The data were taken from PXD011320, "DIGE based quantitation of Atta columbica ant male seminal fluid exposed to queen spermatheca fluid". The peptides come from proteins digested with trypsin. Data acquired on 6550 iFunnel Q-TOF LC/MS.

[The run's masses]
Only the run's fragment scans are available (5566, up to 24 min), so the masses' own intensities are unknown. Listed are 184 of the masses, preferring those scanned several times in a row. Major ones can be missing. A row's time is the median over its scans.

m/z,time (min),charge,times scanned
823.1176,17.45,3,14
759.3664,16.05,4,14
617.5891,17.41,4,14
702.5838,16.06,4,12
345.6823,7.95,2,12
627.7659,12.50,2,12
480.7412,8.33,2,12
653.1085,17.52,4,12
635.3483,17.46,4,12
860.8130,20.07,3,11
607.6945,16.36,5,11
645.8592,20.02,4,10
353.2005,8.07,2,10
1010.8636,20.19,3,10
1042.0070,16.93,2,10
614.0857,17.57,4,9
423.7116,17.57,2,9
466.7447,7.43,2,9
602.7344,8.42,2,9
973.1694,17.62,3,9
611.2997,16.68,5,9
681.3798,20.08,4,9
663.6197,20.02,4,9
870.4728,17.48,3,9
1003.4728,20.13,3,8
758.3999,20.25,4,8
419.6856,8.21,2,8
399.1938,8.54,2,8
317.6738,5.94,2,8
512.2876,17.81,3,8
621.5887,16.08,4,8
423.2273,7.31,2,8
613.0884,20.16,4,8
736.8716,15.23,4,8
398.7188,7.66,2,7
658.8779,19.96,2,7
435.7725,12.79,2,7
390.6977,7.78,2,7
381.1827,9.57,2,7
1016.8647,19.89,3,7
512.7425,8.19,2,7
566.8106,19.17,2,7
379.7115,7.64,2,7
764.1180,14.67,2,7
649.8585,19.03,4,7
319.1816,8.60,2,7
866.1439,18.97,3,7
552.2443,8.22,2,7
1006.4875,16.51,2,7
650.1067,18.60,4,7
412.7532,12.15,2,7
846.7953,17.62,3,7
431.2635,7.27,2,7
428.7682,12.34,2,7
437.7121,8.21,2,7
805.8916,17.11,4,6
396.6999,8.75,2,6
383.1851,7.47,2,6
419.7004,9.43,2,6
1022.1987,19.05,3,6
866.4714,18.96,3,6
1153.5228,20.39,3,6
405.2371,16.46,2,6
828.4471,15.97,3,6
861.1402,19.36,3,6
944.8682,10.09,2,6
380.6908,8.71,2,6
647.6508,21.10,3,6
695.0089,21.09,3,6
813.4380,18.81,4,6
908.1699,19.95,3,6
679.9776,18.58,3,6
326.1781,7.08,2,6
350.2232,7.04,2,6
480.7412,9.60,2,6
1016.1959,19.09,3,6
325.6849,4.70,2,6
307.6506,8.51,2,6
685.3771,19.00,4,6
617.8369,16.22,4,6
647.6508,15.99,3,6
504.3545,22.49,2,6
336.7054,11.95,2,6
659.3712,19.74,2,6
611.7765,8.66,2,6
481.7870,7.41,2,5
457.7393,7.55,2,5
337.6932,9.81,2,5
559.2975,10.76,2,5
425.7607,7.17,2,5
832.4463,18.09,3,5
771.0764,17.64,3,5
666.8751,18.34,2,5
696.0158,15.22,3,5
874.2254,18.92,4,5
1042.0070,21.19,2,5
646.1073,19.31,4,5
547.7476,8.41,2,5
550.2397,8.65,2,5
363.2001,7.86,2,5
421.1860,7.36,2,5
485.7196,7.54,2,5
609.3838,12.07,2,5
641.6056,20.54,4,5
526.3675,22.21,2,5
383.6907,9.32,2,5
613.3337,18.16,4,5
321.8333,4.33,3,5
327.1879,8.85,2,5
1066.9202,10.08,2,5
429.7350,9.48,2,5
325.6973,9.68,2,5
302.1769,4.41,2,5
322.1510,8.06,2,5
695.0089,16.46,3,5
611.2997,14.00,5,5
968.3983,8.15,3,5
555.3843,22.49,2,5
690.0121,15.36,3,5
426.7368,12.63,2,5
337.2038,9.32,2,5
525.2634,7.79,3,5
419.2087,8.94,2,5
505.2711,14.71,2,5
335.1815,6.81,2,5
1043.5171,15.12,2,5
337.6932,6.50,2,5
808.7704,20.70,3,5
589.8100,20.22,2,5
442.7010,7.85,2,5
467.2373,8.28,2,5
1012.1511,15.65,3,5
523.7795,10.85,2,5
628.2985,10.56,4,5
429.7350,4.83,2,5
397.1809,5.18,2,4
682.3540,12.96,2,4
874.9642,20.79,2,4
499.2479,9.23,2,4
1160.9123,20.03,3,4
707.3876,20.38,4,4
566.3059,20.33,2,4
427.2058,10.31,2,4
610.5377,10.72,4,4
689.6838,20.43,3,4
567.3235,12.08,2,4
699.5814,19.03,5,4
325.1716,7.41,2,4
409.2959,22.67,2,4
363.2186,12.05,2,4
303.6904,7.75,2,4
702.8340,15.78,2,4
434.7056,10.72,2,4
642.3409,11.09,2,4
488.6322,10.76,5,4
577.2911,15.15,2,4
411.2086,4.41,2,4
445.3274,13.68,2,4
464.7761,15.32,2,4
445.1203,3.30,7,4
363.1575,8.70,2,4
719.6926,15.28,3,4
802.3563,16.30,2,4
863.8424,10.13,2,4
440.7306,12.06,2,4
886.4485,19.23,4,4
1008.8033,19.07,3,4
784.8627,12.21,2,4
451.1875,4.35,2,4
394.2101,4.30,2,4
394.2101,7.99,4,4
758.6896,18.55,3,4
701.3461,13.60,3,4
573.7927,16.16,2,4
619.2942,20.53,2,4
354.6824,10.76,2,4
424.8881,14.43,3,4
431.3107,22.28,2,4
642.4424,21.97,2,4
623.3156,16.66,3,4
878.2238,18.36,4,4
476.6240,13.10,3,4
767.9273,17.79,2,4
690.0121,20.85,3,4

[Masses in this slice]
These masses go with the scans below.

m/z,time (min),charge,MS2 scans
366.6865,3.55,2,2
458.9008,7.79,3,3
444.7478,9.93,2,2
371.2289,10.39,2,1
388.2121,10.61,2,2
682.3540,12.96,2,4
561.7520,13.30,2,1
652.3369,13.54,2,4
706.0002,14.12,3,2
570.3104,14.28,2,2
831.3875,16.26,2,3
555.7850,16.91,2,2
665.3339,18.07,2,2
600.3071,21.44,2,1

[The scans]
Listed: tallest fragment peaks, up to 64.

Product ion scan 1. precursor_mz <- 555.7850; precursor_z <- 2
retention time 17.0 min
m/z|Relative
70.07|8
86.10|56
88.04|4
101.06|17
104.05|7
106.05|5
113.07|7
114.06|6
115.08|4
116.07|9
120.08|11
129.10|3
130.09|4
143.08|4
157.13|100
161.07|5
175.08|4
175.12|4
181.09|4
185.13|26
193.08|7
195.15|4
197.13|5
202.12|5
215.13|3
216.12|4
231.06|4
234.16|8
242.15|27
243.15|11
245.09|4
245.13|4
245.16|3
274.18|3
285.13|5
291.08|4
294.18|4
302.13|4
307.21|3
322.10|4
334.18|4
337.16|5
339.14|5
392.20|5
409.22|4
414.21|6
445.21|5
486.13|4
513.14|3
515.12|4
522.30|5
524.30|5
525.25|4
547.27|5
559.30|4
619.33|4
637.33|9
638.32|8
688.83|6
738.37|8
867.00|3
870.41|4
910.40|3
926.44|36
Peak identities: 157.13 [a2] | 86.10 [immonium L/I] | 926.44 [y8] | 242.15 [b3] | 185.13 [b2] | 120.08 [immonium F] | 637.33 [y5] | 738.37 [y6] | 104.05 [immonium M] | 392.20 [y3-NH3] | 522.30 [y4] | 547.27 [precursor-NH3 2+] | 409.22 [y3] | 619.33 [y5-H2O] | 175.12 [y1]
Possible sequences: {"ALGMTDLFSR": "secure, 99%"}

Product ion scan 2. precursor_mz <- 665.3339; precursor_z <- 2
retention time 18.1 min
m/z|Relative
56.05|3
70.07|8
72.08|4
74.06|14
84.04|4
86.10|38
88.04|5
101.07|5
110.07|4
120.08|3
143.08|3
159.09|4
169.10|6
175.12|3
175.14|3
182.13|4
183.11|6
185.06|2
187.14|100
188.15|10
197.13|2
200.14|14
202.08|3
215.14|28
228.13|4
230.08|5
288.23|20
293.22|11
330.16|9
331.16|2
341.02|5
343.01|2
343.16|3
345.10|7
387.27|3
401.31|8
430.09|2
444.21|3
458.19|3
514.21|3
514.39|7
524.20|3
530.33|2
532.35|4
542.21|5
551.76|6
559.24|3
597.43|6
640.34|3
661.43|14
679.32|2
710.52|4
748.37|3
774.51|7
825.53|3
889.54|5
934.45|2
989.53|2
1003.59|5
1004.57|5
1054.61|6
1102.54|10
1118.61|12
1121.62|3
Peak identities: 86.10 [immonium L/I] | 200.14 [a2] | 1102.54 [y9] | 70.07 [immonium P] | 101.07 [a1] | 88.04 [immonium D] | 228.13 [b2] | 159.09 [immonium W] | 84.04 [immonium Q-NH3] | 72.08 [immonium V] | 748.37 [y6] | 175.12 [y1] | 387.27 [y3] | 934.45 [y7]
Possible sequences: {"QVPAWMDDVLR": "uncertain, 40%"}

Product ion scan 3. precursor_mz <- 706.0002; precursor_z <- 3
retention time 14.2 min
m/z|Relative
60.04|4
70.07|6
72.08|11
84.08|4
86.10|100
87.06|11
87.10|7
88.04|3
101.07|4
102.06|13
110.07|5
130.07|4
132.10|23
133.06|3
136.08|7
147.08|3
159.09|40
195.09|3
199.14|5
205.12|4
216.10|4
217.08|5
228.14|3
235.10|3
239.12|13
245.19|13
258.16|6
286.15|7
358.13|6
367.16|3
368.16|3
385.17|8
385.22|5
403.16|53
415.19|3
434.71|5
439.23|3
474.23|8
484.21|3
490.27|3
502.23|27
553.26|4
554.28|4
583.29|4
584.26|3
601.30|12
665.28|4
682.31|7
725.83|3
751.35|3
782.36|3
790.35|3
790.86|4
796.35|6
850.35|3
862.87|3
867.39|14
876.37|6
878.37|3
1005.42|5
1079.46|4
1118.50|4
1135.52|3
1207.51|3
Peak identities: 86.10 [immonium L/I] | 132.10 [y1] | 867.39 [b8] | 245.19 [y2] | 239.12 [b2] | 102.06 [immonium E] | 72.08 [immonium V] | 87.06 [immonium N] | 136.08 [immonium Y] | 682.31 [b6] | 70.07 [immonium P] | 796.35 [b7] | 358.13 [internal NEN] | 110.07 [immonium H] | 553.26 [b5] | 665.28 [b6-NH3] | 790.86 [b14 2+ isotope] | 1079.46 [b10] | 84.08 [immonium K-NH3] | 101.07 [immonium Q] | 790.35 [b14 2+] | 584.26 [internal PDQKD] | 782.36 [y13 2+] | 1207.51 [b11] | 725.83 [b13 2+] | 439.23 [b4] | 862.87 [b15-H2O 2+] | 1135.52 [y9-NH3] | 850.35 [b8-NH3]
Possible sequences: {"HTTVNENAPDQKDEYELL": "secure, 99%"}

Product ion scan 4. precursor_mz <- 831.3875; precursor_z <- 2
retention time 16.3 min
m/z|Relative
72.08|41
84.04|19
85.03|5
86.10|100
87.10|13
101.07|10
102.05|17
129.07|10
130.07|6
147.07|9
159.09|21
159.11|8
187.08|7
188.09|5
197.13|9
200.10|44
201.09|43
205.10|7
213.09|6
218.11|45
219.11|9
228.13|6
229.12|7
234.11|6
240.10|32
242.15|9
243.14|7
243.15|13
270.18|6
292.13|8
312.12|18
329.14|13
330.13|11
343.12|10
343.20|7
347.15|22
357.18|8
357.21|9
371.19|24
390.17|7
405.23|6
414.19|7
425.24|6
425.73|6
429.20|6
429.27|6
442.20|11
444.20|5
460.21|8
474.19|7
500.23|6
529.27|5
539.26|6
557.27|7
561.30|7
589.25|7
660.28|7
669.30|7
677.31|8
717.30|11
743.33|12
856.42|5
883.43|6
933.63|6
Peak identities: 86.10 [immonium L/I] | 218.11 [y2] | 200.10 [y2-H2O] | 201.09 [y2-NH3] | 72.08 [immonium V] | 371.19 [b4] | 347.15 [y3] | 159.09 [immonium W] | 84.04 [immonium E-H2O] | 102.05 [immonium E] | 87.10 [immonium L/I isotope] | 329.14 [y3-H2O] | 743.33 [b7] | 330.13 [y3-NH3] | 129.07 [b2] | 101.07 [a2] | 242.15 [b3] | 677.31 [y7] | 357.18 [internal VEQ] | 343.20 [a4] | 660.28 [y7-NH3] | 229.12 [internal VE] | 557.27 [b5] | 539.26 [b5-H2O] | 429.20 [y4-NH3] | 856.42 [b8] | 529.27 [a5]
Possible sequences: {"GAIEWEGIESGSVEQA": "secure, 99%"}

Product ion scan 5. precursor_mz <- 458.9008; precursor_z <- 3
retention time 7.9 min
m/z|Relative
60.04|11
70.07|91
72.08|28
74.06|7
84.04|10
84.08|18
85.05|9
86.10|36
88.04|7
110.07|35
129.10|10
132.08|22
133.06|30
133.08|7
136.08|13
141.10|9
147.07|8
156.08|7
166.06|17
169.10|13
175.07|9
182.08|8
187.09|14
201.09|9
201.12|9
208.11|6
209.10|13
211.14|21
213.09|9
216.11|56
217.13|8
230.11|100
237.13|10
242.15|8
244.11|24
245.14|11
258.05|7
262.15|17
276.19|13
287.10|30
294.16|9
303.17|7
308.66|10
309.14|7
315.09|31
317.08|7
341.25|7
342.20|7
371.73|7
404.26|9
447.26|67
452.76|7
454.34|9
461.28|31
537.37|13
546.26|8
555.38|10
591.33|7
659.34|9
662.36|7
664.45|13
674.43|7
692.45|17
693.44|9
Peak identities: 86.10 [immonium L/I] | 110.07 [immonium H] | 72.08 [immonium V] | 84.04 [immonium E-H2O] | 237.13 [b2] | 659.34 [y6] | 294.16 [b6 2+] | 546.26 [y5] | 303.17 [y3]
Possible sequences: {"VHAAHAEINEAGR": "uncertain, 45%"}

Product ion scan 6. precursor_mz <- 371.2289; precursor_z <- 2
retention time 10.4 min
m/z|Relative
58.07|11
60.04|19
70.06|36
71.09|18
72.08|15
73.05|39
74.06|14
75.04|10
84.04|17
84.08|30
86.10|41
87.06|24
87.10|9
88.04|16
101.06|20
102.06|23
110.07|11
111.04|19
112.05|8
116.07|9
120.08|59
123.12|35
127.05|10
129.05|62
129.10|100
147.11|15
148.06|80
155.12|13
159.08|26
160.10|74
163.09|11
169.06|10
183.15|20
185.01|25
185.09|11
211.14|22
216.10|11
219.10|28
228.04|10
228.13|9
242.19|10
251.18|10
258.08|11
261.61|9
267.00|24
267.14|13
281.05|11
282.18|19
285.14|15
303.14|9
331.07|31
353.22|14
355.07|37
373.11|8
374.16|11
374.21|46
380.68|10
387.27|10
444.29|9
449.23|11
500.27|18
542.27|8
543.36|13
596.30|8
Peak identities: none made
Possible sequences: none found

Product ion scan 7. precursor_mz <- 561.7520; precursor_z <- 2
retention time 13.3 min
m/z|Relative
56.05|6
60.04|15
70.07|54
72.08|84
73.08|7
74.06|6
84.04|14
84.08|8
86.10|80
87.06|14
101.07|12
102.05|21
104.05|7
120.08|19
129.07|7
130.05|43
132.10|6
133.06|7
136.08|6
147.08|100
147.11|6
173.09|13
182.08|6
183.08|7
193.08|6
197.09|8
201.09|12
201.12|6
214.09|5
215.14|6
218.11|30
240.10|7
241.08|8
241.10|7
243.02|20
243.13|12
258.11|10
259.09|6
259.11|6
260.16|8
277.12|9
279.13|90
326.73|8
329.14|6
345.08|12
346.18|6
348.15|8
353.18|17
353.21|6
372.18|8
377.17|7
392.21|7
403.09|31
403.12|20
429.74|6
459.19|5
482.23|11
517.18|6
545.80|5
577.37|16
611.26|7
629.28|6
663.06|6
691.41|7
Peak identities: 147.08 [y1] | 86.10 [immonium L/I] | 130.05 [y1-NH3] | 218.11 [y2] | 102.05 [a1] | 120.08 [immonium F] | 353.18 [b3-H2O] | 84.04 [immonium E-H2O] | 101.07 [immonium Q] | 201.09 [y2-NH3] | 482.23 [b4-H2O] | 258.11 [b2] | 241.08 [b2-NH3] | 372.18 [internal LEE] | 240.10 [b2-H2O] | 611.26 [b5-H2O] | 129.07 [y1-H2O] | 629.28 [b5] | 329.14 [y3-H2O]
Possible sequences: {"EQLEEFEAQ": "secure, 98%"}

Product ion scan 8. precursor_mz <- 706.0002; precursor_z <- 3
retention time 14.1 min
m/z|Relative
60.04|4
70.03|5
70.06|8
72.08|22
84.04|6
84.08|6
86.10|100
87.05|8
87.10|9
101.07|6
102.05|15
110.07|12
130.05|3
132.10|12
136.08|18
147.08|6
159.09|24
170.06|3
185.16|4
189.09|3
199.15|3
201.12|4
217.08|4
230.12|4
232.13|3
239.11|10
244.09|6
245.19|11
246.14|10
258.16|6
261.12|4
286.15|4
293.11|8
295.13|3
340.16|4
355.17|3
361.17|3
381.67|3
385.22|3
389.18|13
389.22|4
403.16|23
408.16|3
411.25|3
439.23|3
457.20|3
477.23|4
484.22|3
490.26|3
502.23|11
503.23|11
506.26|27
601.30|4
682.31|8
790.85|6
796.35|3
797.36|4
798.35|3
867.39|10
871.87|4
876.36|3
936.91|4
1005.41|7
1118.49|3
The same precursor as scan 3 and at about the same time. The peaks in common include scan 3's b2, b4, b6, b7, b8, y1 and y2.
Peak identities: 86.10 [immonium L/I] | 72.08 [immonium V] | 136.08 [immonium Y] | 102.05 [immonium E] | 132.10 [y1] | 110.07 [immonium H] | 245.19 [y2] | 867.39 [b8] | 239.11 [b2] | 87.10 [immonium L/I isotope] | 87.05 [immonium N] | 682.31 [b6] | 70.06 [immonium P] | 293.11 [internal EY] | 101.07 [immonium Q] | 84.04 [immonium E-H2O] | 84.08 [immonium K-NH3] | 244.09 [internal NE] | 201.12 [internal TV] | 340.16 [b3] | 457.20 [internal VNEN] | 796.35 [b7] | 439.23 [b4]
Possible sequences: {"HTTVNENAPDQKDEYELL": "probable, 85%"}

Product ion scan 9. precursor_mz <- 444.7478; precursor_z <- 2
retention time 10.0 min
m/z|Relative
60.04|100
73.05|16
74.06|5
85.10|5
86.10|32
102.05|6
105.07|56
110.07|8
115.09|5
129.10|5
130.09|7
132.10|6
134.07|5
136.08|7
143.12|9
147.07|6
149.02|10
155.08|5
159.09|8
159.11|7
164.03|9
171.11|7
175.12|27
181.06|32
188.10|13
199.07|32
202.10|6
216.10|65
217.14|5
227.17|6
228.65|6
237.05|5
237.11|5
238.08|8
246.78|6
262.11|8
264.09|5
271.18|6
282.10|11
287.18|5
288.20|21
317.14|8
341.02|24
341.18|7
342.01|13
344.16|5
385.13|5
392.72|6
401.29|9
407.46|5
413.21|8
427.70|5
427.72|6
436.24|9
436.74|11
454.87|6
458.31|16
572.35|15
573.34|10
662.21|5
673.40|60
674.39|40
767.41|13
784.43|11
Peak identities: 60.04 [a1] | 216.10 [b2] | 673.40 [y6] | 199.07 [b2-NH3] | 86.10 [immonium L/I] | 175.12 [y1] | 288.20 [y2] | 458.31 [y4] | 572.35 [y5] | 188.10 [a2] | 784.43 [y7-NH3] | 401.29 [y3] | 436.24 [precursor-NH3 2+] | 143.12 [internal GI-CO] | 317.14 [b3] | 171.11 [internal GI] | 271.18 [y2-NH3] | 392.72 [y7-NH3 2+] | 227.17 [internal II] | 74.06 [immonium T]
Possible sequences: {"SQTNGIIR": "secure, 99%"}

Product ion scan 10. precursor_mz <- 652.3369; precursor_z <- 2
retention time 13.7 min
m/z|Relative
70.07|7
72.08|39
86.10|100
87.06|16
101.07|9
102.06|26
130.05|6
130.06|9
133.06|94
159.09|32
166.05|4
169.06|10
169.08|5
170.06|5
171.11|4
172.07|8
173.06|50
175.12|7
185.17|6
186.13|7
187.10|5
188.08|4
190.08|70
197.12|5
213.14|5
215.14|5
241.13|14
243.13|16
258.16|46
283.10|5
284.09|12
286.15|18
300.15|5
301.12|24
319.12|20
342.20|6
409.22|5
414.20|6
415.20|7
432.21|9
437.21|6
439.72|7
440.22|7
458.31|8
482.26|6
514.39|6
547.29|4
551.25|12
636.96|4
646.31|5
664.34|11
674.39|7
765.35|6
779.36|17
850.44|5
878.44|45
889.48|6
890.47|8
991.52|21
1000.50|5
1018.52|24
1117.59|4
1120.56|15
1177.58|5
Peak identities: 86.10 [immonium L/I] | 258.16 [a2] | 72.08 [immonium V] | 159.09 [immonium W] | 102.06 [immonium E] | 1018.52 [y9] | 286.15 [b2] | 101.07 [immonium Q] | 458.31 [y4] | 415.20 [b3] | 674.39 [y6] | 175.12 [y1] | 889.48 [y8] | 1000.50 [y9-H2O] | 1117.59 [y10]
Possible sequences: {"WVESQTDGIIR": "favoured, 80%"}

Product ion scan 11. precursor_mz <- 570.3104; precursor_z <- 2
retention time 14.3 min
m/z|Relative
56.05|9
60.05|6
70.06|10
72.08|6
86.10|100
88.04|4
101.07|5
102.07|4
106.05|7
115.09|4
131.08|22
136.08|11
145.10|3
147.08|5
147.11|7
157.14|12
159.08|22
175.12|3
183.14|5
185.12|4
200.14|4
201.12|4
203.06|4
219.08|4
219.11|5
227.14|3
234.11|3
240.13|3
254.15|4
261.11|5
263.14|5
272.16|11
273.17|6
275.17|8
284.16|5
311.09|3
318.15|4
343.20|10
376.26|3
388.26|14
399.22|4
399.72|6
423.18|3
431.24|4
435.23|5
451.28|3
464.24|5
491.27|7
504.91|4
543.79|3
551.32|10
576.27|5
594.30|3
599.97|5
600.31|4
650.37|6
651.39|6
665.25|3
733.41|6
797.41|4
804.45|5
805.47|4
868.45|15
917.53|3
Peak identities: 86.10 [immonium L/I] | 159.08 [b2] | 131.08 [a2] | 868.45 [y8] | 388.26 [y4] | 136.08 [immonium Y] | 272.16 [b3] | 551.32 [y5] | 343.20 [b4] | 275.17 [y3] | 147.11 [y1] | 491.27 [y9 2+] | 60.05 [a1] | 650.37 [y6] | 72.08 [immonium V] | 263.14 [internal VY] | 219.08 [internal AM[Oxidation]] | 399.22 [y7 2+] | 201.12 [y2-NH3] | 318.15 [internal AM[Oxidation]V] | 254.15 [b3-H2O] | 200.14 [y2-H2O]
Possible sequences: {"SALAM[Oxidation]VYLGAK": "secure, 99%"}

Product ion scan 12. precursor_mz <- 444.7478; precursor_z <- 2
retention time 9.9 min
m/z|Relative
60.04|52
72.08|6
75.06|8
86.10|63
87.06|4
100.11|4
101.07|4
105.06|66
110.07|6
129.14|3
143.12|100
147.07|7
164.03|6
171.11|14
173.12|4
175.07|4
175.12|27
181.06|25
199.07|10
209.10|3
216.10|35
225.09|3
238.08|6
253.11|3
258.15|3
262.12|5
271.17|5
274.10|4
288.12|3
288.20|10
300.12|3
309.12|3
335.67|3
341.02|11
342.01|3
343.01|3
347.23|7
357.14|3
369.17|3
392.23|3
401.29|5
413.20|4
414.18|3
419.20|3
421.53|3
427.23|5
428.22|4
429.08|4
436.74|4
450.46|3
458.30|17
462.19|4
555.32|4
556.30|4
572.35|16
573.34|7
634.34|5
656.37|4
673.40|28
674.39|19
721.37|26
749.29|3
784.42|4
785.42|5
Same precursor as scan 9 and at about the same time. Recurring here: that scan's b2, y1, y2, y3, y4, y5 and y6.
Peak identities: 86.10 [immonium L/I] | 60.04 [a1] | 216.10 [b2] | 673.40 [y6] | 175.12 [y1] | 458.30 [y4] | 572.35 [y5] | 288.20 [y2] | 199.07 [b2-NH3] | 271.17 [y2-NH3] | 401.29 [y3] | 555.32 [y5-NH3] | 784.42 [y7-NH3] | 656.37 [y6-NH3] | 101.07 [immonium Q] | 392.23 [y7-H2O 2+] | 300.12 [b3-NH3]
Possible sequences: {"SQTNGIIR": "secure, 99%"}

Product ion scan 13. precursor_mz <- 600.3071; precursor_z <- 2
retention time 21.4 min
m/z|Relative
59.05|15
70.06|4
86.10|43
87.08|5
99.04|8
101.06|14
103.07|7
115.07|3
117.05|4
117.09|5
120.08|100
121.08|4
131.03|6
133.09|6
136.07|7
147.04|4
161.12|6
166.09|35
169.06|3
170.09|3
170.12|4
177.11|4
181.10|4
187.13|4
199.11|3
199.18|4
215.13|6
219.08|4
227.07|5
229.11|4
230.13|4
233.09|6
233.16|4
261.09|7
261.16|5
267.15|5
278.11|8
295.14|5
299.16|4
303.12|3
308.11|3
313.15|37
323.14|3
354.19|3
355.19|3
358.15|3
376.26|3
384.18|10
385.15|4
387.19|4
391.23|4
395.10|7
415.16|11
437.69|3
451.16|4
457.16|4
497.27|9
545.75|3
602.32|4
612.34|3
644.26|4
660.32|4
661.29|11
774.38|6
Peak identities: 120.08 [immonium F] | 86.10 [immonium L/I] | 313.15 [y2] | 166.09 [y1] | 661.29 [b6] | 278.11 [b2] | 136.07 [immonium Y] | 261.09 [b2-NH3] | 774.38 [b7] | 70.06 [immonium P] | 644.26 [b6-NH3] | 121.08 [immonium F isotope]
Possible sequences: {"YNPTNAILFF": "secure, 98%"}

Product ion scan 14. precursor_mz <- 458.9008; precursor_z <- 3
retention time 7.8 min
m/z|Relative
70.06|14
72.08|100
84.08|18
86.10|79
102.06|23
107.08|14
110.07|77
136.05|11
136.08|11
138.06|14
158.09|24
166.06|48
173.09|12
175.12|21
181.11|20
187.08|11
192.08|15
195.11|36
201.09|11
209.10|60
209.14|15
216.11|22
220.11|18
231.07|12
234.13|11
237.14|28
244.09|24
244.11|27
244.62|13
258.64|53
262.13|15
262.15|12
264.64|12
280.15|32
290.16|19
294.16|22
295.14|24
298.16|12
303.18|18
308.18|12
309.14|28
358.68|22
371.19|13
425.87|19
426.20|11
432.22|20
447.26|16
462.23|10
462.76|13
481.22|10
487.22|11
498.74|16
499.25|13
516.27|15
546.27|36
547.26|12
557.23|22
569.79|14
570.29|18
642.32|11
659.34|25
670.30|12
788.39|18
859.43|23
Peak identities: 72.08 [immonium V] | 86.10 [immonium L/I] | 110.07 [immonium H] | 209.10 [internal HA] | 258.64 [b5 2+] | 546.27 [y5] | 237.14 [b2] | 659.34 [y6] | 244.09 [internal NE] | 158.09 [y1-NH3] | 859.43 [y8] | 358.68 [b7 2+] | 294.16 [b6 2+] | 175.12 [y1] | 181.11 [internal HA-CO] | 432.22 [y4] | 290.16 [b3-H2O] | 788.39 [y7] | 303.18 [y3] | 570.29 [y11 2+ isotope] | 498.74 [y9 2+] | 516.27 [b5] | 209.14 [a2] | 569.79 [y11 2+] | 173.09 [internal AE-CO] | 308.18 [b3] | 642.32 [y6-NH3] | 201.09 [internal AE]
Possible sequences: {"VHAAHAEINEAGR": "secure, 99%"}

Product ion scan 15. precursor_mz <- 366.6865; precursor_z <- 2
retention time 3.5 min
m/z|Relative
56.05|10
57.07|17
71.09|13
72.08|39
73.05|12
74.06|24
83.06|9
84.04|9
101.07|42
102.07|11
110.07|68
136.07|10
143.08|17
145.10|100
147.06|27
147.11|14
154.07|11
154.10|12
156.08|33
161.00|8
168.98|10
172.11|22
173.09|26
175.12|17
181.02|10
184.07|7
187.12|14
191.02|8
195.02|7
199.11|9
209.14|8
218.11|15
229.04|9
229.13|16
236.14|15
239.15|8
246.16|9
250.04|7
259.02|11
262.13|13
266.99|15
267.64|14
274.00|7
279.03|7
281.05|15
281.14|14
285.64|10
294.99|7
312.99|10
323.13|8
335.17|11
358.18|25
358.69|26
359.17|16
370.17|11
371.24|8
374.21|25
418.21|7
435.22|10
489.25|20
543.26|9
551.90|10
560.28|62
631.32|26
Peak identities: 145.10 [a2] | 560.28 [y5] | 101.07 [immonium Q] | 631.32 [y6] | 173.09 [b2] | 374.21 [y3] | 74.06 [a1] | 489.25 [y4] | 175.12 [y1] | 229.13 [y2-NH3] | 543.26 [y5-NH3] | 84.04 [immonium Q-NH3] | 246.16 [y2]
Possible sequences: {"TAADQAR": "secure, 99%"}

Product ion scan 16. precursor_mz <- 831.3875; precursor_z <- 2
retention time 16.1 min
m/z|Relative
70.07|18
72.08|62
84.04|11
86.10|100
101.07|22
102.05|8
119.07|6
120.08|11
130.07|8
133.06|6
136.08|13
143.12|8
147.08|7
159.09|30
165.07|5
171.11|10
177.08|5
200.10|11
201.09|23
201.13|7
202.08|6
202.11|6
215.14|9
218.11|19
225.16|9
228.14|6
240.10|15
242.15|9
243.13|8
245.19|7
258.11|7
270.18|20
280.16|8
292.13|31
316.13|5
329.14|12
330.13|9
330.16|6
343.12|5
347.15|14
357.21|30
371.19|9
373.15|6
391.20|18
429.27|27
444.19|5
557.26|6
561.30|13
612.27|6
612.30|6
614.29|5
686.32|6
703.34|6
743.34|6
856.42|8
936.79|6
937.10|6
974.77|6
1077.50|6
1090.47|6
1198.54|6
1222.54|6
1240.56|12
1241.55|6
Same precursor as scan 4 and at about the same time. Shared peaks include scan 4's b3, b4, b5, b7, b8, y2 and y3.
Peak identities: 86.10 [immonium L/I] | 72.08 [immonium V] | 159.09 [immonium W] | 201.09 [y2-NH3] | 101.07 [a2] | 218.11 [y2] | 240.10 [internal EQ-H2O] | 347.15 [y3] | 329.14 [y3-H2O] | 84.04 [immonium E-H2O] | 200.10 [y2-H2O] | 171.11 [internal GI] | 242.15 [b3] | 371.19 [b4] | 330.13 [y3-NH3] | 215.14 [internal IE-CO] | 856.42 [b8] | 143.12 [internal GI-CO] | 243.13 [internal IE] | 258.11 [internal EQ] | 373.15 [internal WEG] | 1198.54 [b12-H2O] | 743.34 [b7] | 557.26 [b5] | 686.32 [b6] | 316.13 [internal EW]
Possible sequences: {"GAIEWEGIESGSVEQA": "secure, 99%"}

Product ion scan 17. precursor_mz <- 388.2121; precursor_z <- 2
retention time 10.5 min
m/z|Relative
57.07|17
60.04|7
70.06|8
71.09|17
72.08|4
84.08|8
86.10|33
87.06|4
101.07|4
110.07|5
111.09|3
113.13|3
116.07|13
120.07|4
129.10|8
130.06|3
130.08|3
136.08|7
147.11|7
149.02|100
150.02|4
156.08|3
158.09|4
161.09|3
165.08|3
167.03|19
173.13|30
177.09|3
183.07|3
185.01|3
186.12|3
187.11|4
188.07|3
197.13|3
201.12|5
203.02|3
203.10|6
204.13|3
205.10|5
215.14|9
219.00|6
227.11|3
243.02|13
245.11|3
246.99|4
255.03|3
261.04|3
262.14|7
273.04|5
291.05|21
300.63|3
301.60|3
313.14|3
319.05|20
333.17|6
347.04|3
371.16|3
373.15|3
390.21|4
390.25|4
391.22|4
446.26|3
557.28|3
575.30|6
Peak identities: 86.10 [immonium L/I] | 173.13 [a2] | 84.08 [immonium K-NH3] | 147.11 [y1] | 262.14 [y2] | 60.04 [a1] | 575.30 [y5] | 333.17 [y3] | 201.12 [b2] | 446.26 [y4] | 130.08 [y1-NH3] | 557.28 [y5-H2O]
Possible sequences: {"SLEIADK": "probable, 85%"}

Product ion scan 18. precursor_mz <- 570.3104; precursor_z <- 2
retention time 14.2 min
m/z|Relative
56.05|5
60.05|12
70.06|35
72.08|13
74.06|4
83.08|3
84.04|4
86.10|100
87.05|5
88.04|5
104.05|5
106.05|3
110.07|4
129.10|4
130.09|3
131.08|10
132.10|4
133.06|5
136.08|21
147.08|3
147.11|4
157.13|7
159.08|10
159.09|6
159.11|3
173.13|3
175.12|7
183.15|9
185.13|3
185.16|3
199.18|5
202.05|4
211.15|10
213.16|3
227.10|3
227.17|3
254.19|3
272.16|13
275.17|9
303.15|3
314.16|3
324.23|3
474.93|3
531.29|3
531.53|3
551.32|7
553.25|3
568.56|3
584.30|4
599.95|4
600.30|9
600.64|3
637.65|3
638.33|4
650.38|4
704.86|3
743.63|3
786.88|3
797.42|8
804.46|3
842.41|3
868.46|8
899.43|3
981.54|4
Same precursor as scan 11 and at about the same time. Shared peaks include scan 11's b2, b3, y1, y3, y5, y6 and y8.
Peak identities: 86.10 [immonium L/I] | 136.08 [immonium Y] | 272.16 [b3] | 72.08 [immonium V] | 60.05 [a1] | 131.08 [a2] | 159.08 [b2] | 275.17 [y3] | 797.42 [y7] | 868.46 [y8] | 551.32 [y5] | 157.13 [internal AL-CO] | 104.05 [immonium M] | 650.38 [y6] | 981.54 [y9] | 129.10 [y1-H2O] | 147.11 [y1] | 804.46 [y8-CH4SO] | 185.13 [internal AL] | 130.09 [y1-NH3]
Possible sequences: {"SALAM[Oxidation]VYLGAK": "secure, 99%"}

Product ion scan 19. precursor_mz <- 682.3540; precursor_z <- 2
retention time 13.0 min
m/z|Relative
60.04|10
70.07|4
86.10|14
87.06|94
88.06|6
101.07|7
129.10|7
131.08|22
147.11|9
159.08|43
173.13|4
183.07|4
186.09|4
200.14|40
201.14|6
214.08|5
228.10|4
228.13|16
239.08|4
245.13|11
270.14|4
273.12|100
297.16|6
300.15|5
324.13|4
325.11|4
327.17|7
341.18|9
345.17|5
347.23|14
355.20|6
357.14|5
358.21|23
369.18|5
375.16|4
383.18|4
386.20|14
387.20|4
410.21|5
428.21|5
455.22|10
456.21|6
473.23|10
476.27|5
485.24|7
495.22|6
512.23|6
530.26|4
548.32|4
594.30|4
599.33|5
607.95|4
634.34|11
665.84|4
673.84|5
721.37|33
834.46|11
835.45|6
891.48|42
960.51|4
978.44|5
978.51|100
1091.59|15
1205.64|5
Peak identities: 273.12 [b3] | 978.51 [y10] | 87.06 [immonium N] | 159.08 [b2] | 891.48 [y9] | 200.14 [internal NL-CO] | 721.37 [y7] | 358.21 [a4] | 131.08 [a2] | 228.13 [internal NL] | 1091.59 [y11] | 347.23 [y3] | 86.10 [immonium L/I] | 386.20 [b4] | 245.13 [a3] | 634.34 [y6] | 834.46 [y8] | 473.23 [b5] | 60.04 [a1] | 455.22 [b5-H2O] | 147.11 [y1] | 129.10 [y1-H2O] | 456.21 [b5-NH3] | 476.27 [y4] | 1205.64 [y12] | 673.84 [precursor-NH3 2+] | 369.18 [b4-NH3] | 530.26 [b6] | 186.09 [internal AN] | 960.51 [y10-H2O]
Possible sequences: {"SANLSGISSAESLK": "secure, 99%"}

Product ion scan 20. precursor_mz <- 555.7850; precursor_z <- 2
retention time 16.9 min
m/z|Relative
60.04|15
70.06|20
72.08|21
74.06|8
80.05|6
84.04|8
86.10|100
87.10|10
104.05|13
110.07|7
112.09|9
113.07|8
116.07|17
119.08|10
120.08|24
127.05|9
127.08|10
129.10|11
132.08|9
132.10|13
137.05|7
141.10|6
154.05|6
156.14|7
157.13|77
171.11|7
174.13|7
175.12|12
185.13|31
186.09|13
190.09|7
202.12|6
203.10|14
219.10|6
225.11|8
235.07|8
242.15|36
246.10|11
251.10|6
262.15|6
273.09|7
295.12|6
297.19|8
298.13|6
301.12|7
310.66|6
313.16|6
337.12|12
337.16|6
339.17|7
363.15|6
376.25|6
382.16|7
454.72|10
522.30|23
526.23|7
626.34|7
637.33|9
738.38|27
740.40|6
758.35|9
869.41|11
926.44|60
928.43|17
The same precursor as scan 1 and at about the same time. The peaks in common include that scan's b2, b3, y1, y4, y5, y6 and y8.
Peak identities: 86.10 [immonium L/I] | 157.13 [a2] | 926.44 [y8] | 242.15 [b3] | 185.13 [b2] | 738.38 [y6] | 120.08 [immonium F] | 522.30 [y4] | 60.04 [immonium S] | 104.05 [immonium M] | 175.12 [y1] | 869.41 [y7] | 637.33 [y5] | 112.09 [immonium R-NH3] | 74.06 [immonium T] | 171.11 [internal LG] | 262.15 [y2]
Possible sequences: {"ALGMTDLFSR": "secure, 99%"}

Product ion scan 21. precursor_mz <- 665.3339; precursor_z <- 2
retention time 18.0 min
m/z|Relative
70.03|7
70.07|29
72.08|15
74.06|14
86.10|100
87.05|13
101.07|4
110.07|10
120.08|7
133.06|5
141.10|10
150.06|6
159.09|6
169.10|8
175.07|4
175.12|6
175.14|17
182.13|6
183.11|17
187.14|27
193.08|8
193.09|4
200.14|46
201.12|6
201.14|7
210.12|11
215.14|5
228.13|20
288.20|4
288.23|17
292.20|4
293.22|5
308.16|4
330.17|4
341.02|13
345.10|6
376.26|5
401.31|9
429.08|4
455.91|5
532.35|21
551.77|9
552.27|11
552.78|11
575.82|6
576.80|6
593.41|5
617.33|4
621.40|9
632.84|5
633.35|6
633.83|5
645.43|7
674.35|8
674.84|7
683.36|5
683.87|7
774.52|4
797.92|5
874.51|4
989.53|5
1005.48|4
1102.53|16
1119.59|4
Peak identities: 86.10 [immonium L/I] | 200.14 [a2] | 70.07 [immonium P] | 228.13 [b2] | 1102.53 [y9] | 72.08 [immonium V] | 552.78 [y9 2+ 2nd isotope] | 552.27 [y9 2+ isotope] | 210.12 [b2-H2O] | 141.10 [internal PA-CO] | 551.77 [y9 2+] | 169.10 [internal PA] | 159.09 [immonium W] | 175.12 [y1] | 101.07 [a1] | 617.33 [y5] | 288.20 [y2] | 1005.48 [y8] | 308.16 [b3-NH3]
Possible sequences: {"QVPAWMDDVLR": "uncertain, 55%"}

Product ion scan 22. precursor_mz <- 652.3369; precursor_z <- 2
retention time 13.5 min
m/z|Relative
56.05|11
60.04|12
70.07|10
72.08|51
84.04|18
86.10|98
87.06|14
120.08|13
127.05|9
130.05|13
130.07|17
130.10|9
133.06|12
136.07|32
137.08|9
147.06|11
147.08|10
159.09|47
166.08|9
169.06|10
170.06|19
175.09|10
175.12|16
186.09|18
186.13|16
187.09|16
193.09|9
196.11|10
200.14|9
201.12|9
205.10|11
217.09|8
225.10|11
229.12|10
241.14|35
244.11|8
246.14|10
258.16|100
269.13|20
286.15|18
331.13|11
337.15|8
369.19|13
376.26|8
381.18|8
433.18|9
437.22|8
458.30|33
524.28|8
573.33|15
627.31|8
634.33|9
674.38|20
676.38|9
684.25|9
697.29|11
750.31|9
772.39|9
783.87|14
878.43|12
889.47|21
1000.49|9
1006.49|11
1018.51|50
Peak identities: 258.16 [a2] | 86.10 [immonium L/I] | 72.08 [immonium V] | 1018.51 [y9] | 159.09 [immonium W] | 458.30 [y4] | 889.47 [y8] | 674.38 [y6] | 286.15 [b2] | 175.12 [y1] | 573.33 [y5] | 60.04 [immonium S] | 229.12 [internal VE] | 201.12 [internal VE-CO] | 1000.49 [y9-H2O]
Possible sequences: {"WVESQTDGIIR": "secure, 99%"}

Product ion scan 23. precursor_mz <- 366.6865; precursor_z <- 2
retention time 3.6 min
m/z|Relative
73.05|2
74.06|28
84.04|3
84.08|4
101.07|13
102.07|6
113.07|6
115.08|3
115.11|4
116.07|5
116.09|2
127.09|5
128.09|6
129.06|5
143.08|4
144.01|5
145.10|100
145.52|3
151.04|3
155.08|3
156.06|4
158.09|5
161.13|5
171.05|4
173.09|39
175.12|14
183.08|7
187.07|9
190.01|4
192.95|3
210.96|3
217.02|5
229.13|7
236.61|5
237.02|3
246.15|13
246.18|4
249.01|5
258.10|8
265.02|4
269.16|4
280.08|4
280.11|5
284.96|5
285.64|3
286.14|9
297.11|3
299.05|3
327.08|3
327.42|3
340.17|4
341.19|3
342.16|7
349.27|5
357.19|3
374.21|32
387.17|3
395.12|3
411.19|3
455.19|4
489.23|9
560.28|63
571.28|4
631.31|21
The same precursor as scan 15 and at about the same time. Recurring here: that scan's b2, y1, y2, y3, y5 and y6.
Peak identities: 145.10 [a2] | 560.28 [y5] | 173.09 [b2] | 374.21 [y3] | 74.06 [a1] | 631.31 [y6] | 175.12 [y1] | 246.15 [y2] | 187.07 [internal AD] | 489.23 [y4] | 229.13 [y2-NH3] | 236.61 [y4-NH3 2+] | 158.09 [y1-NH3] | 84.04 [immonium Q-NH3] | 357.19 [y3-NH3] | 155.08 [b2-H2O]
Possible sequences: {"TAADQAR": "secure, 99%"}

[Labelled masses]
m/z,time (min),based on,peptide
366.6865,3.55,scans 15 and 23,TAADQAR
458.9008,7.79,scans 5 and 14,VHAAHAEINEAGR
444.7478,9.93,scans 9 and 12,SQTNGIIR
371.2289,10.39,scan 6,unassigned
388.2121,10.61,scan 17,SLEIADK
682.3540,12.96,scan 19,SANLSGISSAESLK
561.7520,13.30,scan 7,EQLEEFEAQ
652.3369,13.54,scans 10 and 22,WVESQTDGIIR
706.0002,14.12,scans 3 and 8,HTTVNENAPDQKDEYELL
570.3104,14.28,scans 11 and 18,SALAM[Oxidation]VYLGAK
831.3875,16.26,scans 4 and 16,GAIEWEGIESGSVEQA
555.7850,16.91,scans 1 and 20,ALGMTDLFSR
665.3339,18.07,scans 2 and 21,QVPAWMDDVLR (uncertain)
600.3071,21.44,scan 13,YNPTNAILFF